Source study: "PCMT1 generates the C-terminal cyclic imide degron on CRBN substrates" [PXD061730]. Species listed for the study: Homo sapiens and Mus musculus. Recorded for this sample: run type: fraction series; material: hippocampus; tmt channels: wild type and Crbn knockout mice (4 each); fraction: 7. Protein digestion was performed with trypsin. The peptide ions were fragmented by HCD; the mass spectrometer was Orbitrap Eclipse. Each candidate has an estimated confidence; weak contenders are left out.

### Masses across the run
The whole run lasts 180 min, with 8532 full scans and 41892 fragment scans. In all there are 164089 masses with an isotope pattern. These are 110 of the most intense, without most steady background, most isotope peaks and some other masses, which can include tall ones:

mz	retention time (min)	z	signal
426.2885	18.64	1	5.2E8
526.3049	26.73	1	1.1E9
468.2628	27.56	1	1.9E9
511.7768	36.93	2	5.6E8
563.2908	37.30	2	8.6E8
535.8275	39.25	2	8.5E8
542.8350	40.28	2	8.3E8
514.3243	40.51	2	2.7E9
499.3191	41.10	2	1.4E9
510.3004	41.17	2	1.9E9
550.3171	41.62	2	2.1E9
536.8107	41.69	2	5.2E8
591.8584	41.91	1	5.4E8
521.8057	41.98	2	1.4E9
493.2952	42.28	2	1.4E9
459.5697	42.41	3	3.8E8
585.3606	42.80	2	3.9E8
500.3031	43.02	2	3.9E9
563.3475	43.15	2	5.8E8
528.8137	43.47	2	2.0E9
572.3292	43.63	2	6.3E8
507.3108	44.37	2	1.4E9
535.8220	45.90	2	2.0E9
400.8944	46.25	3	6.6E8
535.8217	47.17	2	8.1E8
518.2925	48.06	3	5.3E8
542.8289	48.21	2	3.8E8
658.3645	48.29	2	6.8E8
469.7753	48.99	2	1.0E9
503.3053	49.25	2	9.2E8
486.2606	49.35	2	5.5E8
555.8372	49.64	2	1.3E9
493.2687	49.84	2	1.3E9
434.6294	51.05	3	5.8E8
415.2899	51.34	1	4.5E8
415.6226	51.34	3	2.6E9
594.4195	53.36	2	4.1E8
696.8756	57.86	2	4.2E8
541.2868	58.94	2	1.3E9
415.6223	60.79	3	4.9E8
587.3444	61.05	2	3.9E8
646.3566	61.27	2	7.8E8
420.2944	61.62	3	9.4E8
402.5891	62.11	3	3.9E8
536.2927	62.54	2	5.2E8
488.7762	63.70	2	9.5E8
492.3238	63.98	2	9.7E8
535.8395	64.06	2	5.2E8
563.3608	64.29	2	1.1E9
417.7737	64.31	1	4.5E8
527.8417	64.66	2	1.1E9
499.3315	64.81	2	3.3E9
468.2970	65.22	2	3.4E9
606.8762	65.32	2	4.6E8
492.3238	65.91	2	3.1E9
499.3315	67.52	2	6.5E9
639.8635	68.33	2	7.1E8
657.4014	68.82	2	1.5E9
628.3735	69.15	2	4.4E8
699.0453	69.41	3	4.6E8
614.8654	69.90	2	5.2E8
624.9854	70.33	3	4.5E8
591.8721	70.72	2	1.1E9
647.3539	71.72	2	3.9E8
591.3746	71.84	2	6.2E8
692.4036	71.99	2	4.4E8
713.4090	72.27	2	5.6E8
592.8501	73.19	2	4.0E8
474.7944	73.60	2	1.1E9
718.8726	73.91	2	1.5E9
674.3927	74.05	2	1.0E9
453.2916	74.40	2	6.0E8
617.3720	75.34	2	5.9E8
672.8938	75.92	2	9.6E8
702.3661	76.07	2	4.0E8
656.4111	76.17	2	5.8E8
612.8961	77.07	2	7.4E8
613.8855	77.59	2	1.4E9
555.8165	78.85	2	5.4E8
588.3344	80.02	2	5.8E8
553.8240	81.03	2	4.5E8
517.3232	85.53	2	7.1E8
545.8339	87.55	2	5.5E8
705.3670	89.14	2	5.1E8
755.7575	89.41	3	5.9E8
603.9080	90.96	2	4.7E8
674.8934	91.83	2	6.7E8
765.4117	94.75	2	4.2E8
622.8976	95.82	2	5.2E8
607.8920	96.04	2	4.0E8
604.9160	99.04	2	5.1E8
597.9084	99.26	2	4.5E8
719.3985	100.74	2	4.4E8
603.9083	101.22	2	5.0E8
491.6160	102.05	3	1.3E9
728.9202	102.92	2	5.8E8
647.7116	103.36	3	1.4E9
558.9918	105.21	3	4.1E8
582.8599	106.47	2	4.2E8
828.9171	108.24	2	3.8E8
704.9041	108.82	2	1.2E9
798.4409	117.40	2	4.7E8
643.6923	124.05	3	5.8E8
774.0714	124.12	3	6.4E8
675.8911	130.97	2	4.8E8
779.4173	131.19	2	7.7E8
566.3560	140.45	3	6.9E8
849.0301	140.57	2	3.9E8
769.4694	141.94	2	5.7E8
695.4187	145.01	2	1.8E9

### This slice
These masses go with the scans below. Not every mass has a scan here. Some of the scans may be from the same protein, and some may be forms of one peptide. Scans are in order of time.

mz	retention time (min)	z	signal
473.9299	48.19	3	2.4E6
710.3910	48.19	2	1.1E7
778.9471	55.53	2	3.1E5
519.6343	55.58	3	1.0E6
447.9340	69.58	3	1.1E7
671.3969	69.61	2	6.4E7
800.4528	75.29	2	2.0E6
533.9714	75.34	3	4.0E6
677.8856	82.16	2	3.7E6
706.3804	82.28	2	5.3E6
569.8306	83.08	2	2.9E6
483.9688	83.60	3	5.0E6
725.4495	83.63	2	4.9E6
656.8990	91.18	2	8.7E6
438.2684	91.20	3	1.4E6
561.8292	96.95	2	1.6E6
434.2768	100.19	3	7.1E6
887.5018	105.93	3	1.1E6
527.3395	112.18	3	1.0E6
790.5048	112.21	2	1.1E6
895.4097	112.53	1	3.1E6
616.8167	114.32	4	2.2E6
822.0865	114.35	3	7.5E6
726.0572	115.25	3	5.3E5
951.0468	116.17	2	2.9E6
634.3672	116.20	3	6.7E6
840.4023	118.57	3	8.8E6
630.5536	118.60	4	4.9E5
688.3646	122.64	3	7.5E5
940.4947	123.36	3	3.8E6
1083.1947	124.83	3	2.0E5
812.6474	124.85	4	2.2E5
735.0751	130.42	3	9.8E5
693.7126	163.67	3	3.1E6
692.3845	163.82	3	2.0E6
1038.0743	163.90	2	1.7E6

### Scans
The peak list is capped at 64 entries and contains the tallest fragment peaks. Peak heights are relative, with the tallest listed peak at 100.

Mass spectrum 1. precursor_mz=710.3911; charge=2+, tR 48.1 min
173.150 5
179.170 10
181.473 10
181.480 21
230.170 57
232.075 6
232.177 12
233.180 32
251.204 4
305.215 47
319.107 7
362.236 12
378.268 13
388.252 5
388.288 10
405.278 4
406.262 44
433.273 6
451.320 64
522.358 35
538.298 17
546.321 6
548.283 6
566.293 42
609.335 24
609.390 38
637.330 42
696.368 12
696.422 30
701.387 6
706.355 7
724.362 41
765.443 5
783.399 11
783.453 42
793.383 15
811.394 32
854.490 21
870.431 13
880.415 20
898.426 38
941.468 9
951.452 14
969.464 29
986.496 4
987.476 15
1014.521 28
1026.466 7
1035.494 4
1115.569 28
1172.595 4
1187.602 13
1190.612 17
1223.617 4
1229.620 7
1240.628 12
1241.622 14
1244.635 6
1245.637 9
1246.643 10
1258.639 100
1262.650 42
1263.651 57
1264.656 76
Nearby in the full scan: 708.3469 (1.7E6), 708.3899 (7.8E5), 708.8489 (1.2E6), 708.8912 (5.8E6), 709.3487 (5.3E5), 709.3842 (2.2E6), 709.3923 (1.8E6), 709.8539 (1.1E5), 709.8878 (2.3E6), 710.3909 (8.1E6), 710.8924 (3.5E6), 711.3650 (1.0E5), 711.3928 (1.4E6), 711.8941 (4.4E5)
Fragment annotation: [(232.075, "int. C(+57.02)A"), (305.215, "intact tag"), (319.107, "int. C(+57.02)AS"), (378.268, "a1"), (406.262, "b1"), (451.320, "y1"), (522.358, "y2"), (538.298, "a2"), (548.283, "b2-H2O"), (566.293, "b2"), (609.335, "a3"), (609.390, "y3"), (637.330, "b3"), (696.368, "a4"), (696.422, "y4"), (701.387, "p-H2O^2"), (706.355, "b4-H2O"), (724.362, "b4"), (765.443, "y5-H2O"), (783.399, "a5"), (783.453, "y5"), (793.383, "b5-H2O"), (811.394, "b5"), (854.490, "y6"), (870.431, "a6"), (880.415, "b6-H2O"), (898.426, "b6"), (941.468, "a7"), (951.452, "b7-H2O"), (969.464, "b7"), (1014.521, "y7")]
ID: (+304.21)-TC(+57.02)ASSSAK(+304.21) (prob. 0.99)

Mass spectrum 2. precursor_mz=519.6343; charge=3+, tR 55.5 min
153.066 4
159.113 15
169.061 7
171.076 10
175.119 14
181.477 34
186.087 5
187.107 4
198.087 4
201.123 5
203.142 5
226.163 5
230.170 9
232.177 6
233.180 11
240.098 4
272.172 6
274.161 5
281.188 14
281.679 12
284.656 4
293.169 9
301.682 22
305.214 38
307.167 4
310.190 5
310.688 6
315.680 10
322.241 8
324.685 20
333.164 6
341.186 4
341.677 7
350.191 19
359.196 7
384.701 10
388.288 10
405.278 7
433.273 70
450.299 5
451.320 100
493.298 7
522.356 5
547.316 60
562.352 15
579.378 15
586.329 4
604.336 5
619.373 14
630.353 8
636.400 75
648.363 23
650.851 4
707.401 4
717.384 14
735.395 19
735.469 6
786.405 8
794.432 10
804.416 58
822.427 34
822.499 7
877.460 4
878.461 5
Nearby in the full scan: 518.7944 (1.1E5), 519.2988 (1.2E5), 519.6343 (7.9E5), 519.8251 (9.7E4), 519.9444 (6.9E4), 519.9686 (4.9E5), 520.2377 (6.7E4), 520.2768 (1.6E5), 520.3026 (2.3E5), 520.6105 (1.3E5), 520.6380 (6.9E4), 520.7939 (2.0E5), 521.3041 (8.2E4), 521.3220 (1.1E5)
Fragment annotation: [(159.113, "int. SV-CO"), (186.087, "int. GQ"), (187.107, "int. SV"), (226.163, "y1^2"), (281.679, "y2-NH3^2"), (305.214, "intact tag"), (310.190, "y3-NH3^2"), (405.278, "a1"), (433.273, "b1"), (451.320, "y1"), (547.316, "b2"), (562.352, "y2-NH3"), (579.378, "y2"), (619.373, "y3-NH3"), (630.353, "b3-H2O"), (636.400, "y3"), (648.363, "b3"), (707.401, "a4"), (717.384, "b4-H2O"), (735.395, "b4"), (735.469, "y4"), (794.432, "a5"), (804.416, "b5-H2O"), (822.427, "b5"), (822.499, "y5")]
ID: (+304.21)-QNTSSVGQK(+304.21) (prob. 0.99)

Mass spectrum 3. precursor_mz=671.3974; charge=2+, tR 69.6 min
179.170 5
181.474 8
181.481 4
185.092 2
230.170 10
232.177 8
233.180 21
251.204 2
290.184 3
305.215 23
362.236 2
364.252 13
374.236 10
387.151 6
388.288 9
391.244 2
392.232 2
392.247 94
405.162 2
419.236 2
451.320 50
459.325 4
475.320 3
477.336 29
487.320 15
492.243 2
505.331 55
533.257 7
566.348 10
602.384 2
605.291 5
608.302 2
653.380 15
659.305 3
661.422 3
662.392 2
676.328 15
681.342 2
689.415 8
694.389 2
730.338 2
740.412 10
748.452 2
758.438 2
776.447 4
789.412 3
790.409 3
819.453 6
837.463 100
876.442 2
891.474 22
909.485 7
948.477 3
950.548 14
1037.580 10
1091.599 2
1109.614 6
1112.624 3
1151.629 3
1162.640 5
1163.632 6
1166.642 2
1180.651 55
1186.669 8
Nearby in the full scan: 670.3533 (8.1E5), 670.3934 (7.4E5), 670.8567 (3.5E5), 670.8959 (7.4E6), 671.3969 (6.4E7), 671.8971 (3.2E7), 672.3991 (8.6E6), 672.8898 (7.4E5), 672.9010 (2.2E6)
Fragment annotation: [(185.092, "int. PS"), (305.215, "intact tag"), (364.252, "a1"), (387.151, "int. PSSD"), (392.247, "b1"), (419.236, "y5^2"), (451.320, "y1"), (477.336, "a2"), (487.320, "b2-H2O"), (505.331, "b2"), (566.348, "y2"), (602.384, "b3"), (653.380, "y3"), (661.422, "a4"), (662.392, "p-H2O^2"), (689.415, "b4"), (740.412, "y4"), (748.452, "a5"), (758.438, "b5-H2O"), (776.447, "b5"), (819.453, "y5-H2O"), (837.463, "y5"), (891.474, "b6"), (950.548, "y6")]
ID: (+304.21)-SLPSSDK(+304.21) (prob. 0.99)

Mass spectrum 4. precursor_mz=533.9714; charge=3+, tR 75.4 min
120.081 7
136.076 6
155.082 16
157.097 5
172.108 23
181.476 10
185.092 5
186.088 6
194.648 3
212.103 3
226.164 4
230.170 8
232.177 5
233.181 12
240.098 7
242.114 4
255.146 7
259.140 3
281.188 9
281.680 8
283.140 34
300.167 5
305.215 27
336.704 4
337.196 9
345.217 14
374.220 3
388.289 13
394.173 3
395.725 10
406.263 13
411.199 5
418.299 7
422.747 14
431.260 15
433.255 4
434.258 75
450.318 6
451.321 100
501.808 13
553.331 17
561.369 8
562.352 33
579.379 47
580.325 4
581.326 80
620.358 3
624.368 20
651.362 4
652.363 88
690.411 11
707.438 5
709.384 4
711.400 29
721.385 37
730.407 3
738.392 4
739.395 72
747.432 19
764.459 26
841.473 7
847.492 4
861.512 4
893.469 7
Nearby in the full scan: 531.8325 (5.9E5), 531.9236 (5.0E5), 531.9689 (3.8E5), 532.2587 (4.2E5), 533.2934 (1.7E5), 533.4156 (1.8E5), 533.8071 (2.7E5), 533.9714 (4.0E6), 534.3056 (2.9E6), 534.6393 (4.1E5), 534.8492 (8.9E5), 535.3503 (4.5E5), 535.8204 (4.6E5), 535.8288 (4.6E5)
Fragment annotation: [(120.081, "immonium F"), (155.082, "int. PG"), (157.097, "int. SP-CO"), (185.092, "int. SP"), (186.088, "int. GQ"), (226.164, "y1^2"), (242.114, "int. SPG"), (281.680, "y2-NH3^2"), (283.140, "int. PGQ"), (305.215, "intact tag"), (374.220, "y4-NH3^2"), (406.263, "a1"), (411.199, "int. PGQQ"), (422.747, "y5-NH3^2"), (431.260, "y5^2"), (434.258, "b1"), (451.321, "y1"), (553.331, "a2"), (561.369, "y2-H2O"), (562.352, "y2-NH3"), (579.379, "y2"), (581.326, "b2"), (624.368, "a3"), (652.363, "b3"), (690.411, "y3-NH3"), (707.438, "y3"), (711.400, "a4"), (721.385, "b4-H2O"), (739.395, "b4"), (747.432, "y4-NH3"), (764.459, "y4"), (861.512, "y5"), (893.469, "b6")]
ID: (+304.21)-EFASPGQQK(+304.21) (prob. 0.99)

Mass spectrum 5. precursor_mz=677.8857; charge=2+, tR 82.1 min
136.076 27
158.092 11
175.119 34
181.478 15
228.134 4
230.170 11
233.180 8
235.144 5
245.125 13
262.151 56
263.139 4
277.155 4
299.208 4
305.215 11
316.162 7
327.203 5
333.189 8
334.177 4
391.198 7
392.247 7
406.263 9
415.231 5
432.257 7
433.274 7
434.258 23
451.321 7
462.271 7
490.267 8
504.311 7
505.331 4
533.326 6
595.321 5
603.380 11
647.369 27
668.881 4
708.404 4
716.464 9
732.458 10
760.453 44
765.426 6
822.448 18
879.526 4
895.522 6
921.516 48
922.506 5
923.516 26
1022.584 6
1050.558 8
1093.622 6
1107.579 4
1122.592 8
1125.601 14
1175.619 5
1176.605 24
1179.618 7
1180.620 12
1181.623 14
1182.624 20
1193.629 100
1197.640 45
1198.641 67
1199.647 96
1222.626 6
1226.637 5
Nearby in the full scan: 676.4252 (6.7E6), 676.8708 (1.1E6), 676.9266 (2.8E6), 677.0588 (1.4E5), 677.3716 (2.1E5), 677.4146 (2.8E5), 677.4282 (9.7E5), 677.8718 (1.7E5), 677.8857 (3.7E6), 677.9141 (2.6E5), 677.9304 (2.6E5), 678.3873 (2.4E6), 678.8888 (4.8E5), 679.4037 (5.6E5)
Fragment annotation: [(136.076, "immonium Y"), (158.092, "y1-NH3"), (175.119, "y1"), (228.134, "int. GGL"), (245.125, "y2-NH3"), (262.151, "y2"), (305.215, "intact tag"), (316.162, "y3-NH3"), (327.203, "int. VGGL"), (333.189, "y3"), (334.177, "int. GLY"), (391.198, "int. GGLY"), (406.263, "a1"), (415.231, "y4-NH3"), (432.257, "y4"), (434.258, "b1"), (505.331, "a2"), (533.326, "b2"), (595.321, "y5"), (647.369, "b4"), (668.881, "p-H2O^2"), (708.404, "y6"), (732.458, "a5"), (760.453, "b5"), (765.426, "y7"), (822.448, "y8"), (895.522, "a6"), (921.516, "y9"), (923.516, "b6"), (1022.584, "b7"), (1093.622, "b8")]
ID: (+304.21)-EVGGLYVASR (prob. 0.99)

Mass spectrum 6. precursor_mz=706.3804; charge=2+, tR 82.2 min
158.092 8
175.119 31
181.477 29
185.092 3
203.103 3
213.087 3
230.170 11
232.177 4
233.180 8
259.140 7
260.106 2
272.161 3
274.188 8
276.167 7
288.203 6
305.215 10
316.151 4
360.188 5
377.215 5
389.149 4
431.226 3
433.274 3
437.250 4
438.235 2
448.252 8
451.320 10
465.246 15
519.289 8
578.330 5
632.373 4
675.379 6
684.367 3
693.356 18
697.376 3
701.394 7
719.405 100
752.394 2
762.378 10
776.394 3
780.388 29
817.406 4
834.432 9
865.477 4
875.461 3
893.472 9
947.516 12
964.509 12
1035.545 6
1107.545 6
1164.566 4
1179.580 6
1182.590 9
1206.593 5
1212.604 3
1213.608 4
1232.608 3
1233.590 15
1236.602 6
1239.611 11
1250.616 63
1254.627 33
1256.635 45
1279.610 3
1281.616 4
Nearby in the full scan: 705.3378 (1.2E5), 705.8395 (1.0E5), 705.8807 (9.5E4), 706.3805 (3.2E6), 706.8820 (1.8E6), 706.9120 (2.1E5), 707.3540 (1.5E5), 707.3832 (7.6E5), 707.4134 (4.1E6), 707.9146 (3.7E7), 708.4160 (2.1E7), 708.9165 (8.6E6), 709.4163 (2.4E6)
Fragment annotation: [(158.092, "y1-NH3"), (175.119, "y1"), (185.092, "int. TT-H2O"), (203.103, "int. TT"), (259.140, "y2-NH3"), (272.161, "int. SIA"), (276.167, "y2"), (305.215, "intact tag"), (316.151, "int. LDS"), (360.188, "y3-NH3"), (377.215, "y3"), (431.226, "y4-NH3"), (437.250, "a1"), (448.252, "y4"), (465.246, "b1"), (519.289, "y5"), (578.330, "b2"), (632.373, "y6"), (693.356, "b3"), (697.376, "p-H2O^2"), (701.394, "y7-H2O"), (719.405, "y7"), (752.394, "a4"), (762.378, "b4-H2O"), (780.388, "b4"), (817.406, "y8-NH3"), (834.432, "y8"), (865.477, "a5"), (875.461, "b5-H2O"), (893.472, "b5"), (947.516, "y9"), (964.509, "b6"), (1035.545, "b7")]
ID: (+304.21)-C(+57.02)LDSIAATTR (prob. 0.99)

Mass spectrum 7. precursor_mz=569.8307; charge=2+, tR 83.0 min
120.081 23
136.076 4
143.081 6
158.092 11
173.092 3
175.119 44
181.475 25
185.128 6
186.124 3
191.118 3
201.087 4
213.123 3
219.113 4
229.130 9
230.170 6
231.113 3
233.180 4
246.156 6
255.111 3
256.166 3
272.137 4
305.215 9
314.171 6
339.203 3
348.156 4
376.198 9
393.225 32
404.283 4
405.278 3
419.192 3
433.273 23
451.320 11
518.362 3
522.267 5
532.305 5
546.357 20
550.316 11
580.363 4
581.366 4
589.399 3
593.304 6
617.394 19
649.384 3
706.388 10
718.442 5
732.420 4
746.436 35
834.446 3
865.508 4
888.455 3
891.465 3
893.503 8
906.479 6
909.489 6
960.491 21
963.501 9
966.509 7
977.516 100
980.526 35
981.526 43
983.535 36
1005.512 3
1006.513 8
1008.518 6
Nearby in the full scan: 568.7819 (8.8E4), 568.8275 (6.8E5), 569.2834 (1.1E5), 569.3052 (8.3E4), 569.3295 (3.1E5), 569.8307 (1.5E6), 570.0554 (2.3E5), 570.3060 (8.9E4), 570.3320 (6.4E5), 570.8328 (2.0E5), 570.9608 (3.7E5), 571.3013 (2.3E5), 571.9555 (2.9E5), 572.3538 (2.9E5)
Fragment annotation: [(120.081, "immonium F"), (158.092, "y1-NH3"), (175.119, "y1"), (229.130, "y2-NH3"), (246.156, "y2"), (305.215, "intact tag"), (314.171, "int. LAE"), (348.156, "int. AEF"), (376.198, "y3-NH3"), (393.225, "y3"), (405.278, "a1"), (419.192, "int. AEFA"), (433.273, "b1"), (518.362, "a2"), (522.267, "y4"), (546.357, "b2"), (589.399, "a3"), (593.304, "y5"), (617.394, "b3"), (706.388, "y6"), (718.442, "a4"), (746.436, "b4"), (865.508, "a5"), (893.503, "b5")]
ID: (+304.21)-QLAEFAR (prob. 0.99)

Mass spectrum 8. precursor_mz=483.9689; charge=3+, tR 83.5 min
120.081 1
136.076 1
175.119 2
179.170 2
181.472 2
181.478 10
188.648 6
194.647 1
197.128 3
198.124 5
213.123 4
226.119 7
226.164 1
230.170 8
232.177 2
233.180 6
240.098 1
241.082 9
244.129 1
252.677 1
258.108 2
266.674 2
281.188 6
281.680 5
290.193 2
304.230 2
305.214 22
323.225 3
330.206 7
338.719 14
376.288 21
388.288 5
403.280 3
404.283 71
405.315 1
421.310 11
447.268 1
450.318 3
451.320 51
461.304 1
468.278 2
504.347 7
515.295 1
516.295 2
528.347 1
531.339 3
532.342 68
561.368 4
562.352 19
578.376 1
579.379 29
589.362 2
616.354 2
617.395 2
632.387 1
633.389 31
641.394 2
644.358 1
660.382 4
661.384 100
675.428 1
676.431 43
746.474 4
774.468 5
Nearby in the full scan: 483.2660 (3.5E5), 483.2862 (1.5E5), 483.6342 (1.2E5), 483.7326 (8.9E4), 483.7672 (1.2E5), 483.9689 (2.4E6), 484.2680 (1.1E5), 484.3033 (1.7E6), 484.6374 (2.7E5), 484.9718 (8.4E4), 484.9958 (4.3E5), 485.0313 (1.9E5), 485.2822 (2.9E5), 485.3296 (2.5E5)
Fragment annotation: [(198.124, "int. PQ-CO"), (226.119, "int. PQ"), (226.164, "y1^2"), (240.098, "int. QE-H2O"), (258.108, "int. QE"), (281.680, "y2-NH3^2"), (290.193, "y2^2"), (305.214, "intact tag"), (330.206, "y3-NH3^2"), (338.719, "y3^2"), (376.288, "a1"), (404.283, "b1"), (451.320, "y1"), (504.347, "a2"), (515.295, "y6-NH3^2"), (532.342, "b2"), (561.368, "y2-H2O"), (562.352, "y2-NH3"), (579.379, "y2"), (633.389, "a3"), (644.358, "b3-NH3"), (661.384, "b3"), (676.431, "y3"), (746.474, "a4"), (774.468, "b4")]
ID: (+304.21)-VQEIPQK(+304.21) (prob. 0.99)

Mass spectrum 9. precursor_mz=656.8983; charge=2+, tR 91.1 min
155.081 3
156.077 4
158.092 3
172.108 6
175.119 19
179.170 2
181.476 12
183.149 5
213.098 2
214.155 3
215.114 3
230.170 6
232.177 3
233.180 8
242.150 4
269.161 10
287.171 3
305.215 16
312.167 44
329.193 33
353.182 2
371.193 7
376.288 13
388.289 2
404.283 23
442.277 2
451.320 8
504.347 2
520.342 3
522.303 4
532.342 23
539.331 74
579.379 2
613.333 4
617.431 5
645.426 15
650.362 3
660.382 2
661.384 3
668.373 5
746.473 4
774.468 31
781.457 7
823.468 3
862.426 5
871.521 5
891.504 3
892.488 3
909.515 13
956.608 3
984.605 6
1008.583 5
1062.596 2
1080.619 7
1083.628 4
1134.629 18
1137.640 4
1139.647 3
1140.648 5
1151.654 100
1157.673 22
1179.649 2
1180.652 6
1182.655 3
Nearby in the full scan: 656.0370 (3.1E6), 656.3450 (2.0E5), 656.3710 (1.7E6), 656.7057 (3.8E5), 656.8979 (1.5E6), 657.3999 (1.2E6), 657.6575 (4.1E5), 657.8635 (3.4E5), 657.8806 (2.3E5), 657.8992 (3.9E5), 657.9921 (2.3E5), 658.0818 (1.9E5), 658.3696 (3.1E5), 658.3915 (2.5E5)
Fragment annotation: [(155.081, "int. PG"), (158.092, "y1-NH3"), (175.119, "y1"), (214.155, "int. QL-CO"), (215.114, "y2-NH3"), (242.150, "int. QL"), (305.215, "intact tag"), (312.167, "y3-NH3"), (329.193, "y3"), (353.182, "int. QLE-H2O"), (371.193, "int. QLE"), (376.288, "a1"), (404.283, "b1"), (442.277, "y4"), (504.347, "a2"), (522.303, "y5-NH3"), (532.342, "b2"), (539.331, "y5"), (617.431, "a3"), (645.426, "b3"), (650.362, "y6-H2O"), (668.373, "y6"), (746.473, "a4"), (774.468, "b4"), (781.457, "y7"), (871.521, "b5"), (891.504, "y8-H2O"), (892.488, "y8-NH3"), (909.515, "y8"), (956.608, "a6"), (984.605, "b6")]
ID: (+304.21)-VQLEPIPGR (prob. 0.99)

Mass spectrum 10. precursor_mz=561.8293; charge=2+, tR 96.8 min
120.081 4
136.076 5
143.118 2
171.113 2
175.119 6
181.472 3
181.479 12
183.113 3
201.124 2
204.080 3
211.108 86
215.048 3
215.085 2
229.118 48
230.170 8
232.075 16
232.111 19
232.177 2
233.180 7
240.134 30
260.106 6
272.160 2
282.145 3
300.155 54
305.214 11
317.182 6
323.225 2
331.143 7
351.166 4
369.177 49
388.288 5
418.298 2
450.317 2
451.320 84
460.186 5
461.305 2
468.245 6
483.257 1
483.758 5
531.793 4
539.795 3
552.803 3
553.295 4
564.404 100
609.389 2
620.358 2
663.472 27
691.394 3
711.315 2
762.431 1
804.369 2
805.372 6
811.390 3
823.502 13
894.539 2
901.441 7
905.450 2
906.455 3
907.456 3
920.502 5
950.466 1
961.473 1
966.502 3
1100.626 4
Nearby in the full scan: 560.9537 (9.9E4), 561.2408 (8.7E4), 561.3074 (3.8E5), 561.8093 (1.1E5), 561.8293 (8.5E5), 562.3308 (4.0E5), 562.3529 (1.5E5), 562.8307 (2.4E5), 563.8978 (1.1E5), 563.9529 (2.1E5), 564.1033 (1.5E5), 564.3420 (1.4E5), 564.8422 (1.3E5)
Fragment annotation: [(143.118, "int. VA-CO"), (171.113, "int. VA"), (201.124, "a2"), (204.080, "int. AC(+57.02)-CO"), (211.108, "b2-H2O"), (229.118, "b2"), (232.075, "int. AC(+57.02)"), (232.111, "int. C(+57.02)V-CO"), (260.106, "int. C(+57.02)V"), (272.160, "a3"), (282.145, "b3-H2O"), (300.155, "b3"), (305.214, "intact tag"), (331.143, "int. VAC(+57.02)"), (451.320, "y1"), (460.186, "b4"), (564.404, "y2"), (663.472, "y3"), (823.502, "y4"), (894.539, "y5")]
ID: (+42.01)-SVAC(+57.02)VLK(+304.21) (prob. 0.99)

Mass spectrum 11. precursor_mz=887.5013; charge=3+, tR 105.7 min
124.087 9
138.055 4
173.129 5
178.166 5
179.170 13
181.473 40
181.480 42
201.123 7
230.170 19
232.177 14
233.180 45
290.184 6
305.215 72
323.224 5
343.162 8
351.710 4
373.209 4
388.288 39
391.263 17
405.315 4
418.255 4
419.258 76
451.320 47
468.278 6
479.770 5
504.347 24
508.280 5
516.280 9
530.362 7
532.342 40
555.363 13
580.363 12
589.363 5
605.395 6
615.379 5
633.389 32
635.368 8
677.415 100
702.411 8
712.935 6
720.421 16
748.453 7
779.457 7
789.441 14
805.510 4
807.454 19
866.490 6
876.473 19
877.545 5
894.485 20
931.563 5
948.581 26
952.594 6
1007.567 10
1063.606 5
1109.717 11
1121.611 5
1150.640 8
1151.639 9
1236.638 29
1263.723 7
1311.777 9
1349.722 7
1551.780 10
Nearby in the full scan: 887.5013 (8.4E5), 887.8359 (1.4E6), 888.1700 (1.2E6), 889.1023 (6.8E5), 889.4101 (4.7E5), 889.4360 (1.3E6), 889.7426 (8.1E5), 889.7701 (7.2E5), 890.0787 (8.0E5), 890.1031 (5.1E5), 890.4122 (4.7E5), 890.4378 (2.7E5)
Fragment annotation: [(173.129, "int. SL-CO"), (201.123, "int. SL"), (305.215, "intact tag"), (343.162, "int. LND"), (391.263, "a1"), (419.258, "b1"), (451.320, "y1"), (504.347, "a2"), (530.362, "int. K(+304.21)P"), (532.342, "b2"), (555.363, "y4^2"), (580.363, "y2"), (605.395, "a3"), (615.379, "b3-H2O"), (633.389, "b3"), (635.368, "int. SDK(+304.21)"), (677.415, "y3"), (702.411, "b4-H2O"), (712.935, "y7^2"), (720.421, "b4"), (748.453, "int. ISDK(+304.21)"), (779.457, "a5"), (789.441, "b5-H2O"), (807.454, "b5"), (866.490, "a6"), (876.473, "b6-H2O"), (894.485, "b6"), (1007.567, "b7"), (1109.717, "y4"), (1121.611, "b8"), (1236.638, "b9"), (1311.777, "y6"), (1349.722, "b10"), (1551.780, "b12")]
ID: (+304.21)-NLTSSSLNDISDK(+304.21)PEK(+304.21) (prob. 0.99)

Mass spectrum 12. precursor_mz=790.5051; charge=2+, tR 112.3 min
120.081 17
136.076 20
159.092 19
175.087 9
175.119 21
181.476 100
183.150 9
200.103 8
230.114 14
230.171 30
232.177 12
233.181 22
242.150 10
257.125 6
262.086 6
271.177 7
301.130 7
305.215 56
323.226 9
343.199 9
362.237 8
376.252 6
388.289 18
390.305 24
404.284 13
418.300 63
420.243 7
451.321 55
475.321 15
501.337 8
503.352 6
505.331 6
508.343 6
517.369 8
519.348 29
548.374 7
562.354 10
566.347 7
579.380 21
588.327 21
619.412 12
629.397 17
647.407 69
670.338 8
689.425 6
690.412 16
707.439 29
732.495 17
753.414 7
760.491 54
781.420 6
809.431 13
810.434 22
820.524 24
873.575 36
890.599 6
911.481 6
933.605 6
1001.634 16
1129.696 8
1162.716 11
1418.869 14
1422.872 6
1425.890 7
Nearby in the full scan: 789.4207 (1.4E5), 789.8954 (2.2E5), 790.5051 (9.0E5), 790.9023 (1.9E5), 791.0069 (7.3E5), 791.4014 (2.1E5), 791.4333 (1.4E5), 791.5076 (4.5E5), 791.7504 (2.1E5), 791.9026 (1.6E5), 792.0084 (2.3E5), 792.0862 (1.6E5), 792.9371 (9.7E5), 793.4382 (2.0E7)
Fragment annotation: [(230.114, "int. TQ"), (242.150, "int. QI"), (257.125, "int. QQ"), (305.215, "intact tag"), (343.199, "int. TQI"), (390.305, "a1"), (418.300, "b1"), (451.321, "y1"), (501.337, "b2-H2O"), (519.348, "b2"), (562.354, "y2-NH3"), (579.380, "y2"), (619.412, "a3"), (629.397, "b3-H2O"), (647.407, "b3"), (689.425, "y3-H2O"), (690.412, "y3-NH3"), (707.439, "y3"), (732.495, "a4"), (760.491, "b4"), (820.524, "y4"), (873.575, "b5"), (933.605, "y5"), (1001.634, "b6"), (1129.696, "b7"), (1162.716, "y7")]
ID: (+304.21)-LTQIIQQK(+304.21) (prob. 0.99)

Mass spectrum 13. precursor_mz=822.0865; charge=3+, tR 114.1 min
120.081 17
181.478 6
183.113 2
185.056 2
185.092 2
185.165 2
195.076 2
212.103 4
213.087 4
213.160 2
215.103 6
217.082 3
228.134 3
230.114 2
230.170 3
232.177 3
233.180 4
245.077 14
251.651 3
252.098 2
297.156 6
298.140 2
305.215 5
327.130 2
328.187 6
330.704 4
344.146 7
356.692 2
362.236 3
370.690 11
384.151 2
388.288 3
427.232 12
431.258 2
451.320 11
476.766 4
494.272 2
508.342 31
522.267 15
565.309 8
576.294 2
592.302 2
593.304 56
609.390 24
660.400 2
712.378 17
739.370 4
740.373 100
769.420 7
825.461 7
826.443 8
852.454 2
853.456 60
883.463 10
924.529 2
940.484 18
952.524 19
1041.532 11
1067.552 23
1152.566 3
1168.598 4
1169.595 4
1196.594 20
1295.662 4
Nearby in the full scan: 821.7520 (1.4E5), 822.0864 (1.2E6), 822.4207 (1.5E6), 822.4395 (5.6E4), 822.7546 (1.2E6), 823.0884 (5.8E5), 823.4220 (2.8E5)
Fragment annotation: [(120.081, "immonium F"), (185.165, "int. LV-CO"), (212.103, "int. QT-H2O"), (213.160, "int. LV"), (215.103, "int. VD"), (217.082, "int. DE-CO"), (228.134, "int. VQ"), (230.114, "int. QT"), (245.077, "int. DE"), (305.215, "intact tag"), (328.187, "int. LVD"), (344.146, "int. VDE"), (362.236, "b1"), (451.320, "y1"), (494.272, "a2"), (508.342, "y2"), (522.267, "b2"), (565.309, "a3"), (576.294, "y9-H2O^2"), (593.304, "b3"), (609.390, "y3"), (712.378, "a4"), (740.373, "b4"), (769.420, "y4"), (825.461, "a5"), (826.443, "y5"), (853.456, "b5"), (883.463, "y6"), (924.529, "a6"), (940.484, "y7"), (952.524, "b6"), (1041.532, "y8"), (1067.552, "b7"), (1152.566, "y9-NH3"), (1168.598, "a8"), (1169.595, "y9"), (1196.594, "b8"), (1295.662, "b9")]
ID: (+304.21)-GC(+57.02)AFLVDEVQTGGGC(+57.02)TGK(+304.21) (prob. 0.99)

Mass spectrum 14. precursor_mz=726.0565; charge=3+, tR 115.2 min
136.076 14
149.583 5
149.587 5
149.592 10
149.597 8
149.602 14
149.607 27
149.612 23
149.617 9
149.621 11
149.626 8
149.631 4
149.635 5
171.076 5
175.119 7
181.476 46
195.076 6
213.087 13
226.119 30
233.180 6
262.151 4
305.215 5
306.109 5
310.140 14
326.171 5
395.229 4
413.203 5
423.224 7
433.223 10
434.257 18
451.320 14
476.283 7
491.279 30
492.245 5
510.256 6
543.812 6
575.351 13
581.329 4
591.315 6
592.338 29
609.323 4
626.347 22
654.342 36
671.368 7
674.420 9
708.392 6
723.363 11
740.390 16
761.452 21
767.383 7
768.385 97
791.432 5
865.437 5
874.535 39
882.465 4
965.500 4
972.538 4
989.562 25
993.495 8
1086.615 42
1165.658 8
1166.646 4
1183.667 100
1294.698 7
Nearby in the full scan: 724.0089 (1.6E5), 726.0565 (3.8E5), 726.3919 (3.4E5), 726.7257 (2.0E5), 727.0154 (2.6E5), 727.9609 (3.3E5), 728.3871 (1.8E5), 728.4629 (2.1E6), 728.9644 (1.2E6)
Fragment annotation: [(136.076, "immonium Y"), (175.119, "y1"), (213.087, "int. PD"), (226.119, "int. PQ"), (262.151, "y2"), (305.215, "intact tag"), (310.140, "int. PPD"), (326.171, "int. PDL"), (413.203, "int. PDLS"), (423.224, "int. PPDL"), (434.257, "b1"), (476.283, "y4"), (491.279, "b2"), (510.256, "int. PPDLS"), (543.812, "y10^2"), (575.351, "y5"), (592.338, "y11^2"), (609.323, "int. PPDLSV"), (626.347, "a3"), (654.342, "b3"), (674.420, "y6"), (740.390, "a4"), (761.452, "y7"), (768.385, "b4"), (865.437, "b5"), (874.535, "y8"), (965.500, "a6"), (972.538, "y9-NH3"), (989.562, "y9"), (993.495, "b6"), (1086.615, "y10"), (1165.658, "y11-H2O"), (1166.646, "y11-NH3"), (1183.667, "y11"), (1294.698, "y12-NH3")]
ID: (+304.21)-EGYNPQPPDLSVVTLSR (prob. 0.99)

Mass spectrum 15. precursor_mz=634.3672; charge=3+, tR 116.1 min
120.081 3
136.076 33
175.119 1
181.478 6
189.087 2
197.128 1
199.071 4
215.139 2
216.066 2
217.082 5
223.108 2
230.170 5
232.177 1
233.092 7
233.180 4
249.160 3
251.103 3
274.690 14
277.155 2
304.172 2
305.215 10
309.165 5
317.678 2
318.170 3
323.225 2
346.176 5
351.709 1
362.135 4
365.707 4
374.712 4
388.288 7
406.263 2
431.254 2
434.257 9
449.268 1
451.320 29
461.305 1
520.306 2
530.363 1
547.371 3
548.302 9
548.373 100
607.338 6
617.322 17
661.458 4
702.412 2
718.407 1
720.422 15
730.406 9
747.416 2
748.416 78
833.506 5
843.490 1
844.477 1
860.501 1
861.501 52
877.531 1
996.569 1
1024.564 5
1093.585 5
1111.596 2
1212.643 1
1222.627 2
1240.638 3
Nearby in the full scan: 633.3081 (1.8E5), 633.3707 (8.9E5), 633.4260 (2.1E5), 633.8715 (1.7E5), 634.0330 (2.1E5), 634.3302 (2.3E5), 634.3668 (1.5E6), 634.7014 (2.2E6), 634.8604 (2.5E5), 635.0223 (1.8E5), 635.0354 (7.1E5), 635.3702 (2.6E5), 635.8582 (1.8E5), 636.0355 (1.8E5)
Fragment annotation: [(136.076, "immonium Y"), (189.087, "int. SE-CO"), (199.071, "int. SE-H2O"), (217.082, "int. SE"), (223.108, "int. YS-CO"), (233.092, "int. YS-H2O"), (249.160, "int. LY-CO"), (251.103, "int. YS"), (274.690, "y2^2"), (277.155, "int. LY"), (305.215, "intact tag"), (406.263, "a1"), (434.257, "b1"), (451.320, "y1"), (520.306, "a2"), (530.363, "y2-H2O"), (548.302, "b2"), (548.373, "y2"), (607.338, "a3"), (617.322, "b3-H2O"), (661.458, "y3"), (720.422, "a4"), (730.406, "b4-H2O"), (748.416, "b4"), (833.506, "a5"), (843.490, "b5-H2O"), (844.477, "b5-NH3"), (860.501, "y5-NH3"), (861.501, "b5"), (877.531, "y5"), (996.569, "a6"), (1024.564, "b6"), (1093.585, "b7-H2O"), (1111.596, "b7"), (1212.643, "a8"), (1222.627, "b8-H2O"), (1240.638, "b8")]
ID: (+304.21)-ENSLLYSEIPK(+304.21) (prob. 0.99)

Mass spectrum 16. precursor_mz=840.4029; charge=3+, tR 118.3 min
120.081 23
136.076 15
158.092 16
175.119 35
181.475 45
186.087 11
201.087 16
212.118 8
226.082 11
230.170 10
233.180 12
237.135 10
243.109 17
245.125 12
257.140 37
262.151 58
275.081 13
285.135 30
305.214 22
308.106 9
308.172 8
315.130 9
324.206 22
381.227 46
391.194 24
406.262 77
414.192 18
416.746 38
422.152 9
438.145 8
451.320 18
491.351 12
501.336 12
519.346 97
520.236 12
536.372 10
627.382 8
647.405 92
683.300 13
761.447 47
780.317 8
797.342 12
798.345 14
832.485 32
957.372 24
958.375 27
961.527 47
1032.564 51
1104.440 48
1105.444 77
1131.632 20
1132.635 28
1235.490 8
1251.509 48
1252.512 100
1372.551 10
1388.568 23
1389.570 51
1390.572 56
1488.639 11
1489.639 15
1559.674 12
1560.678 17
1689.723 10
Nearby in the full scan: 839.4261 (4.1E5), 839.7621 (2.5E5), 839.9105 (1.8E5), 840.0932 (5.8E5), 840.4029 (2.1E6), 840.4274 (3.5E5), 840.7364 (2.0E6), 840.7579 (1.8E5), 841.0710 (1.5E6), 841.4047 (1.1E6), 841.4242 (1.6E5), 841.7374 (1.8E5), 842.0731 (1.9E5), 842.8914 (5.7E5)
Fragment annotation: [(120.081, "immonium F"), (136.076, "immonium Y"), (158.092, "y1-NH3"), (175.119, "y1"), (186.087, "int. NA"), (201.087, "int. AE"), (237.135, "int. VH"), (243.109, "int. QN"), (245.125, "y2-NH3"), (257.140, "int. HF-CO"), (262.151, "y2"), (275.081, "int. C(+57.02)N"), (285.135, "int. HF"), (305.214, "intact tag"), (308.106, "int. FC(+57.02)"), (308.172, "int. AVH"), (315.130, "int. NAE"), (391.194, "y3"), (406.262, "b1"), (422.152, "int. FC(+57.02)N"), (438.145, "int. C(+57.02)NY"), (491.351, "a2"), (501.336, "b2-H2O"), (519.346, "b2"), (520.236, "y4"), (647.405, "b3"), (683.300, "y5"), (761.447, "b4"), (780.317, "y6-NH3"), (797.342, "y6"), (832.485, "b5"), (957.372, "y7"), (958.375, "y7 iso1"), (961.527, "b6"), (1032.564, "b7"), (1104.440, "y8"), (1131.632, "b8"), (1132.635, "b8 iso1"), (1251.509, "y9"), (1388.568, "y10")]
ID: (+304.21)-TIQNAEAVHFFC(+57.02)NYEESR (prob. 0.99)

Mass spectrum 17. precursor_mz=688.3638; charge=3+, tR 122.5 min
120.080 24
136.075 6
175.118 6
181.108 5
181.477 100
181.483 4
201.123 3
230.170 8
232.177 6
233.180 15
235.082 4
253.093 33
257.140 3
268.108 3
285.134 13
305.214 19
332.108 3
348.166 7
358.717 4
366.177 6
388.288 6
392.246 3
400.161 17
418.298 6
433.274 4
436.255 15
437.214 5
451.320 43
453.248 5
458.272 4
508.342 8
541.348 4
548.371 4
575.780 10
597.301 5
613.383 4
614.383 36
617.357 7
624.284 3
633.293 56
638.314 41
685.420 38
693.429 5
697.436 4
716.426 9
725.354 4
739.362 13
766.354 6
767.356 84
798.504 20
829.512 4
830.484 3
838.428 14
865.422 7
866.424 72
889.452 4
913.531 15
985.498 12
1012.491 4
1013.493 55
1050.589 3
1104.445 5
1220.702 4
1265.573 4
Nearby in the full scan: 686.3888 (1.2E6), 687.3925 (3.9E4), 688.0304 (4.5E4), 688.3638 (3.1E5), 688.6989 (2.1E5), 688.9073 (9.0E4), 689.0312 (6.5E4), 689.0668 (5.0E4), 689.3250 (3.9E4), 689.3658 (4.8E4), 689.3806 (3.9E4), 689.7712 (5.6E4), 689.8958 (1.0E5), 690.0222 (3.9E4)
Fragment annotation: [(120.080, "immonium F"), (136.075, "immonium Y"), (253.093, "int. HD"), (257.140, "int. FH-CO"), (285.134, "int. FH"), (305.214, "intact tag"), (332.108, "int. SDE"), (366.177, "int. HDI"), (400.161, "int. FHD"), (436.255, "b1"), (437.214, "int. HDIA"), (451.320, "y1"), (575.780, "b7^2"), (614.383, "y2"), (624.284, "b8-H2O^2"), (633.293, "b8^2"), (638.314, "b3"), (685.420, "y3"), (725.354, "b10^2"), (739.362, "a4"), (767.356, "b4"), (798.504, "y4"), (838.428, "a5"), (866.424, "b5"), (913.531, "y5"), (985.498, "a6"), (1013.493, "b6"), (1050.589, "y6"), (1265.573, "b8")]
ID: (+304.21)-MSDEVFHDIAYK(+304.21) (prob. 0.99)

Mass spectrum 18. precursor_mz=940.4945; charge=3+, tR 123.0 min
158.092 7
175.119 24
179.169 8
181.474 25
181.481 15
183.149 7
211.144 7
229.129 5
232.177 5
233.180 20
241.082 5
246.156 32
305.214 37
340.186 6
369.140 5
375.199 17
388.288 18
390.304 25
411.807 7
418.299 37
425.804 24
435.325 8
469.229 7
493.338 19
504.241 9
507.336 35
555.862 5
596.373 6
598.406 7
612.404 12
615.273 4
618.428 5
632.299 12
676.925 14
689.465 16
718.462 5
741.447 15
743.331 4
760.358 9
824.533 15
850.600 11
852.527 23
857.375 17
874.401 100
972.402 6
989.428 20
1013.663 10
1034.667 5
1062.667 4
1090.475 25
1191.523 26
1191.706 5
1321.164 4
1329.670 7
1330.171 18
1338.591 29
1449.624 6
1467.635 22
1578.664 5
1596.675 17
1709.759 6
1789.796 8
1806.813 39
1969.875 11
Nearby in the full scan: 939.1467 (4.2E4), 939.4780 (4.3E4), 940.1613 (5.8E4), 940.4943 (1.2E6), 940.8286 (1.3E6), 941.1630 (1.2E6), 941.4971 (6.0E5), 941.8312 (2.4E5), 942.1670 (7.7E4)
Fragment annotation: [(158.092, "y1-NH3"), (175.119, "y1"), (183.149, "int. PL-CO"), (211.144, "int. PL"), (229.129, "y2-NH3"), (246.156, "y2"), (305.214, "intact tag"), (340.186, "int. PLE"), (375.199, "y3"), (390.304, "a1"), (418.299, "b1"), (425.804, "b2^2"), (469.229, "int. PLEE"), (504.241, "y4"), (507.336, "b3^2"), (555.862, "b4^2"), (596.373, "int. K(+304.21)Y"), (612.404, "b5^2"), (615.273, "y5-NH3"), (632.299, "y5"), (676.925, "b6^2"), (741.447, "b7^2"), (743.331, "y6-NH3"), (760.358, "y6"), (850.600, "b2"), (857.375, "y7-NH3"), (874.401, "y7"), (972.402, "y8-NH3"), (989.428, "y8"), (1013.663, "b3"), (1090.475, "y9"), (1191.523, "y10"), (1338.591, "y11"), (1449.624, "y12-H2O"), (1467.635, "y12"), (1578.664, "y13-H2O"), (1596.675, "y13"), (1709.759, "y14"), (1789.796, "y15-NH3"), (1806.813, "y15"), (1969.875, "y16")]
ID: (+304.21)-LK(+304.21)YPLEEFTTDNQQEEAR (prob. 0.99)

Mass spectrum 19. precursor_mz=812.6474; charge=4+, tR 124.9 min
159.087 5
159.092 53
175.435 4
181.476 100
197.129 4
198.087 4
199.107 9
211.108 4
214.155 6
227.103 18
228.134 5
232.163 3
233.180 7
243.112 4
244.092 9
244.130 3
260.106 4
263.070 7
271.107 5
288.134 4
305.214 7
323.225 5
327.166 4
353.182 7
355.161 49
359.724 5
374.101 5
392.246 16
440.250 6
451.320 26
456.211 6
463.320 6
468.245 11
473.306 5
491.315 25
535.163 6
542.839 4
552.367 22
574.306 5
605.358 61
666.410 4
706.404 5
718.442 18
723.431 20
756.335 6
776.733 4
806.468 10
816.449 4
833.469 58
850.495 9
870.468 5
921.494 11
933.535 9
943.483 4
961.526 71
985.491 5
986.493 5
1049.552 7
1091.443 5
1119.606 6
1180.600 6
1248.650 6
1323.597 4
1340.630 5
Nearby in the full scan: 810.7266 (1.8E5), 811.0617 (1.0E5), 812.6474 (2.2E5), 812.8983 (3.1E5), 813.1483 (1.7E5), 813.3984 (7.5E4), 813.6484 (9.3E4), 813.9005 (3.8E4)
Fragment annotation: [(159.092, "immonium W"), (199.107, "int. TP"), (227.103, "int. PE"), (228.134, "int. NL"), (244.092, "int. DQ"), (260.106, "int. MQ"), (263.070, "int. DM(+15.99)"), (288.134, "int. WT"), (305.214, "intact tag"), (355.161, "int. PEQ"), (392.246, "b1"), (451.320, "y1"), (456.211, "int. TPEQ"), (463.320, "a2"), (468.245, "int. PEQI"), (473.306, "b2-H2O"), (491.315, "b2"), (535.163, "int. C(+57.02)MQD"), (552.367, "y2"), (605.358, "b3"), (666.410, "y3"), (706.404, "y4-NH3"), (718.442, "b4"), (723.431, "y4"), (756.335, "int. PEQIQC(+57.02)"), (806.468, "y5-CH4SO"), (816.449, "b5-NH3"), (833.469, "b5"), (870.468, "y5"), (921.494, "y6-CH4SO"), (933.535, "a6"), (961.526, "b6"), (985.491, "y6"), (986.493, "y6 iso1"), (1049.552, "y7-CH4SO"), (1180.600, "y8-CH4SO"), (1248.650, "b8"), (1340.630, "y9-CH4SO")]
ID: (+304.21)-SVNLDQWTPEQIQC(+57.02)MQDM(+15.99)GNTK(+304.21) (prob. 0.99)

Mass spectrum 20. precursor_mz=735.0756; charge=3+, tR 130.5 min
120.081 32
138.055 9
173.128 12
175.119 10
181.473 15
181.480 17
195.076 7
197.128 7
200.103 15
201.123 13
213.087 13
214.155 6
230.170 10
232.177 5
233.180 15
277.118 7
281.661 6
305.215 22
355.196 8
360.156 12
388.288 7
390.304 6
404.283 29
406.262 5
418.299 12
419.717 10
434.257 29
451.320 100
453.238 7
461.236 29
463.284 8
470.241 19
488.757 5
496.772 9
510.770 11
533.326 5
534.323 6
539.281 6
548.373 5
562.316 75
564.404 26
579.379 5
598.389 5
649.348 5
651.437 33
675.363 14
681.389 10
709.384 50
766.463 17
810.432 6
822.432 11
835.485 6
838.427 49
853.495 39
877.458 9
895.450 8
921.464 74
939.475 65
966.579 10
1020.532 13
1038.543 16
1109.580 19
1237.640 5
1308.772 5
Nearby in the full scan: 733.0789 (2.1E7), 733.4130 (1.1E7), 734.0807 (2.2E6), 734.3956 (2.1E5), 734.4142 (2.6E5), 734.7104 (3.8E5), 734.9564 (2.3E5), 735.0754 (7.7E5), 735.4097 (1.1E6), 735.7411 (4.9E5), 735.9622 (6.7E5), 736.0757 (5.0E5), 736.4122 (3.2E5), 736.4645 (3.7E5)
Fragment annotation: [(120.081, "immonium F"), (173.128, "int. TV-CO"), (200.103, "int. AQ"), (201.123, "int. TV"), (277.118, "int. FE"), (305.215, "intact tag"), (406.262, "a1"), (434.257, "b1"), (451.320, "y1"), (534.323, "a2"), (562.316, "b2"), (564.404, "y2"), (651.437, "y3"), (681.389, "a3"), (709.384, "b3"), (766.463, "y4"), (810.432, "a4"), (835.485, "y5-H2O"), (838.427, "b4"), (853.495, "y5"), (921.464, "b5-H2O"), (939.475, "b5"), (966.579, "y6"), (1020.532, "b6-H2O"), (1038.543, "b6"), (1109.580, "b7"), (1237.640, "b8")]
ID: (+304.21)-EQFETVAQLSDSLK(+304.21) (prob. 0.99)

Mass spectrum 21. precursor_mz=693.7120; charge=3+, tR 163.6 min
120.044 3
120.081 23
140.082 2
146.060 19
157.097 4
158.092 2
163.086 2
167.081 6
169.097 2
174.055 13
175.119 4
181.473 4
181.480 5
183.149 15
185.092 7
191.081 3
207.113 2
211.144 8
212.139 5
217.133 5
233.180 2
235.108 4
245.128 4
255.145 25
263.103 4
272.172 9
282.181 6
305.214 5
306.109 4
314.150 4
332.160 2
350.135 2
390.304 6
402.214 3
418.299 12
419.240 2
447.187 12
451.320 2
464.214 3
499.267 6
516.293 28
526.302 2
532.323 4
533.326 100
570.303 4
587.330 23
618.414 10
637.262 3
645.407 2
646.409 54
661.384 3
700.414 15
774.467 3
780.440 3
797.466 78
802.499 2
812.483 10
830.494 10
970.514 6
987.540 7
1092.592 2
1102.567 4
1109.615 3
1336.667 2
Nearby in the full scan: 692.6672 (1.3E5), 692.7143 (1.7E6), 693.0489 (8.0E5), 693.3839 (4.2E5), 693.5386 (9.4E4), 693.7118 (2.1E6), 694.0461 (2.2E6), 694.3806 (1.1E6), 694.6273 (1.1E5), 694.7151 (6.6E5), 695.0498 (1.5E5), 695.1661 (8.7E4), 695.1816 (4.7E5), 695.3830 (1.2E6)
Fragment annotation: [(120.081, "immonium F"), (157.097, "int. PS-CO"), (158.092, "y1-NH3"), (167.081, "int. PS-H2O"), (169.097, "int. AP"), (175.119, "y1"), (183.149, "int. IP-CO"), (185.092, "int. PS"), (207.113, "int. SF-CO"), (211.144, "int. IP"), (217.133, "int. PF-CO"), (235.108, "int. SF"), (245.128, "int. PF"), (255.145, "y2-NH3"), (263.103, "int. FD"), (272.172, "y2"), (282.181, "int. PIA"), (305.214, "intact tag"), (306.109, "int. DW(+3.99)"), (314.150, "int. PSF-H2O"), (332.160, "int. PSF"), (350.135, "int. SFD"), (390.304, "a1"), (402.214, "y3-NH3"), (418.299, "b1"), (419.240, "y3"), (447.187, "int. PSFD"), (499.267, "y4-NH3"), (516.293, "y4"), (526.302, "int. PIAPF"), (533.326, "b2"), (570.303, "y5-NH3"), (587.330, "y5"), (618.414, "a3"), (637.262, "int. PSFDW(+3.99)"), (646.409, "b3"), (700.414, "y6"), (780.440, "y7-NH3"), (797.466, "y7"), (802.499, "a5"), (812.483, "b5-H2O"), (830.494, "b5"), (970.514, "y8-NH3"), (987.540, "y8"), (1092.592, "b7"), (1102.567, "y9"), (1336.667, "y11")]
ID: (+304.21)-IDIPSFDW(+3.99)PIAPFPR (prob. 0.90)

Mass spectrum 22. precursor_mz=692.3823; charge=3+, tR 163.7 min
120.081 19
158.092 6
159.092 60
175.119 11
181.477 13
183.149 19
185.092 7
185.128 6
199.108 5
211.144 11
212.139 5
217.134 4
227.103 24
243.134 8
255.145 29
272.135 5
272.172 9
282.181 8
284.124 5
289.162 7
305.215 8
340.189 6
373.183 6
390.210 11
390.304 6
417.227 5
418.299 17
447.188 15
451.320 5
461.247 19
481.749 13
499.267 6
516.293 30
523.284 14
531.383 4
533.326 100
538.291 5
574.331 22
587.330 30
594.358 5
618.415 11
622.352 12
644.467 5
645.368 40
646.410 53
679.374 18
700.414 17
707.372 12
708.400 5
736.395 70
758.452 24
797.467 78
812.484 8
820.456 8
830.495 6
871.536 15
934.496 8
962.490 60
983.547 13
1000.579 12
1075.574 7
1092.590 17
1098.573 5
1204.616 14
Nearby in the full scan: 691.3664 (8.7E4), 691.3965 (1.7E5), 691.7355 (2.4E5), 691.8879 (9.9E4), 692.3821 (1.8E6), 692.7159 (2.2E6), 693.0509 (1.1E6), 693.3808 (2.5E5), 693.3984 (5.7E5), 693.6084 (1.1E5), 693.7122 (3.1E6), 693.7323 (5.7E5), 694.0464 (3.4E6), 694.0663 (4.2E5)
Compared with scan 21, the neutral mass is about 3.99 Da lighter. Shared peaks include that scan's b5, b7, y1, y2, y4, y5, y6 and y7. Moved by the same mass: that scan's y8 to 983.547, y9 to 1098.573.
Fragment annotation: [(120.081, "immonium F"), (158.092, "y1-NH3"), (159.092, "immonium W"), (175.119, "y1"), (183.149, "int. IP-CO"), (185.092, "int. PS"), (185.128, "int. IA"), (211.144, "int. IP"), (255.145, "y2-NH3"), (272.172, "y2"), (282.181, "int. PIA"), (305.215, "intact tag"), (390.304, "a1"), (418.299, "b1"), (447.188, "int. PSFD"), (499.267, "y4-NH3"), (516.293, "y4"), (533.326, "b2"), (587.330, "y5"), (618.415, "a3"), (646.410, "b3"), (700.414, "y6"), (797.467, "y7"), (812.484, "b5-H2O"), (830.495, "b5"), (983.547, "y8"), (1092.590, "b7"), (1098.573, "y9")]
ID: (+304.21)-IDIPSFDWPIAPFPR (prob. 0.99)

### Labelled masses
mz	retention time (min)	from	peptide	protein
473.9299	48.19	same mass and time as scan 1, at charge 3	(+304.21)-TC(+57.02)ASSSAK(+304.21)	Asap1
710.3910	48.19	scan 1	(+304.21)-TC(+57.02)ASSSAK(+304.21)	Asap1
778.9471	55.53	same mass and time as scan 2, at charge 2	(+304.21)-QNTSSVGQK(+304.21)	Syne2
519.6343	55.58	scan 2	(+304.21)-QNTSSVGQK(+304.21)	Syne2
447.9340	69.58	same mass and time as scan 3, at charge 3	(+304.21)-SLPSSDK(+304.21)	Slc4a4 (or a close relative)
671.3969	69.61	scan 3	(+304.21)-SLPSSDK(+304.21)	Slc4a4 (or a close relative)
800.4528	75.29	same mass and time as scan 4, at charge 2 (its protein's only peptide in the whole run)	(+304.21)-EFASPGQQK(+304.21)	Tmem109 (rests on one peptide)
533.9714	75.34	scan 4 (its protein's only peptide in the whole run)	(+304.21)-EFASPGQQK(+304.21)	Tmem109 (rests on one peptide)
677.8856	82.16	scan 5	(+304.21)-EVGGLYVASR	Asap1
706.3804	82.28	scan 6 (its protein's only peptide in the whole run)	(+304.21)-C(+57.02)LDSIAATTR	Mettl26 (rests on one peptide)
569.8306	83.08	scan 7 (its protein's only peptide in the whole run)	(+304.21)-QLAEFAR	Yy1 (or a close relative) (rests on one peptide)
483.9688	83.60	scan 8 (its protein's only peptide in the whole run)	(+304.21)-VQEIPQK(+304.21)	Gmds (rests on one peptide)
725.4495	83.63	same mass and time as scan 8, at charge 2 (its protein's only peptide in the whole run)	(+304.21)-VQEIPQK(+304.21)	Gmds (rests on one peptide)
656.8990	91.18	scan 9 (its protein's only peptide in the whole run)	(+304.21)-VQLEPIPGR	Dguok (rests on one peptide)
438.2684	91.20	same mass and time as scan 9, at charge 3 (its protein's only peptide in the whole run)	(+304.21)-VQLEPIPGR	Dguok (rests on one peptide)
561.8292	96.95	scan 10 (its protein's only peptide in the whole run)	(+42.01)-SVAC(+57.02)VLK(+304.21)	Pum1 (rests on one peptide)
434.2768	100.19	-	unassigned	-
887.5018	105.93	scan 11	(+304.21)-NLTSSSLNDISDK(+304.21)PEK(+304.21)	Slc4a4
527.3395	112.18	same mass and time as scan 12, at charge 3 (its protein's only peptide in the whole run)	(+304.21)-LTQIIQQK(+304.21)	Trip11 (rests on one peptide)
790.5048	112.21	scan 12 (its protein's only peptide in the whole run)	(+304.21)-LTQIIQQK(+304.21)	Trip11 (rests on one peptide)
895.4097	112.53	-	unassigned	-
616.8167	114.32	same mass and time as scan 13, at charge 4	(+304.21)-GC(+57.02)AFLVDEVQTGGGC(+57.02)TGK(+304.21)	Abat
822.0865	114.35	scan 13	(+304.21)-GC(+57.02)AFLVDEVQTGGGC(+57.02)TGK(+304.21)	Abat
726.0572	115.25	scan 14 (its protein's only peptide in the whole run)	(+304.21)-EGYNPQPPDLSVVTLSR	Ryr1 (rests on one peptide)
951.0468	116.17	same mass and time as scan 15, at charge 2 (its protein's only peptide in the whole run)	(+304.21)-ENSLLYSEIPK(+304.21)	Dpp9 (rests on one peptide)
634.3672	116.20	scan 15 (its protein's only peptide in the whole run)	(+304.21)-ENSLLYSEIPK(+304.21)	Dpp9 (rests on one peptide)
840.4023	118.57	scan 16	(+304.21)-TIQNAEAVHFFC(+57.02)NYEESR	Abat
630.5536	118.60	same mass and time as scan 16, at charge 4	(+304.21)-TIQNAEAVHFFC(+57.02)NYEESR	Abat
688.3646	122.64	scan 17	(+304.21)-MSDEVFHDIAYK(+304.21)	Slc4a4
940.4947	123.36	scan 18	(+304.21)-LK(+304.21)YPLEEFTTDNQQEEAR	Abat
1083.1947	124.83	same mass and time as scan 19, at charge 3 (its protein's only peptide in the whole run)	(+304.21)-SVNLDQWTPEQIQC(+57.02)MQDM(+15.99)GNTK(+304.21)	Smap1 (rests on one peptide)
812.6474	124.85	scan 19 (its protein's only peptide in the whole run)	(+304.21)-SVNLDQWTPEQIQC(+57.02)MQDM(+15.99)GNTK(+304.21)	Smap1 (rests on one peptide)
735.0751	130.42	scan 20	(+304.21)-EQFETVAQLSDSLK(+304.21)	Syne2
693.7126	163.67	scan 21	(+304.21)-IDIPSFDW(+3.99)PIAPFPR	Abat
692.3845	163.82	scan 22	(+304.21)-IDIPSFDWPIAPFPR	Abat
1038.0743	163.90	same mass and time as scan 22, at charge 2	(+304.21)-IDIPSFDWPIAPFPR	Abat

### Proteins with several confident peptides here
- Scans 1 and 5: 2 peptides of Arf-GAP with SH3 domain, ANK repeat and PH domain-containing protein 1 (Asap1, Q9QWY8). These scans cover residues 303-312 and 571-578 of its 1147 residues.
- Scans 2 and 20: 2 peptides of Nesprin-2 (Syne2, Q6ZWQ0). These scans cover residues 1978-1991 and 2308-2316 of its 6874 residues.
- Scans 3, 11 and 17: 3 peptides of Electrogenic sodium bicarbonate cotransporter 1 (Slc4a4, O88343). These scans cover residues 252-267, 348-359 and 396-402 of its 1079 residues. 1 of the peptides could also come from a close relative.
- Scans 13, 16, 18, 21 and 22: 4 peptides of 4-aminobutyrate aminotransferase, mitochondrial (Abat, P61922). These scans cover residues 64-81, 236-268 and 320-337 of its 500 residues.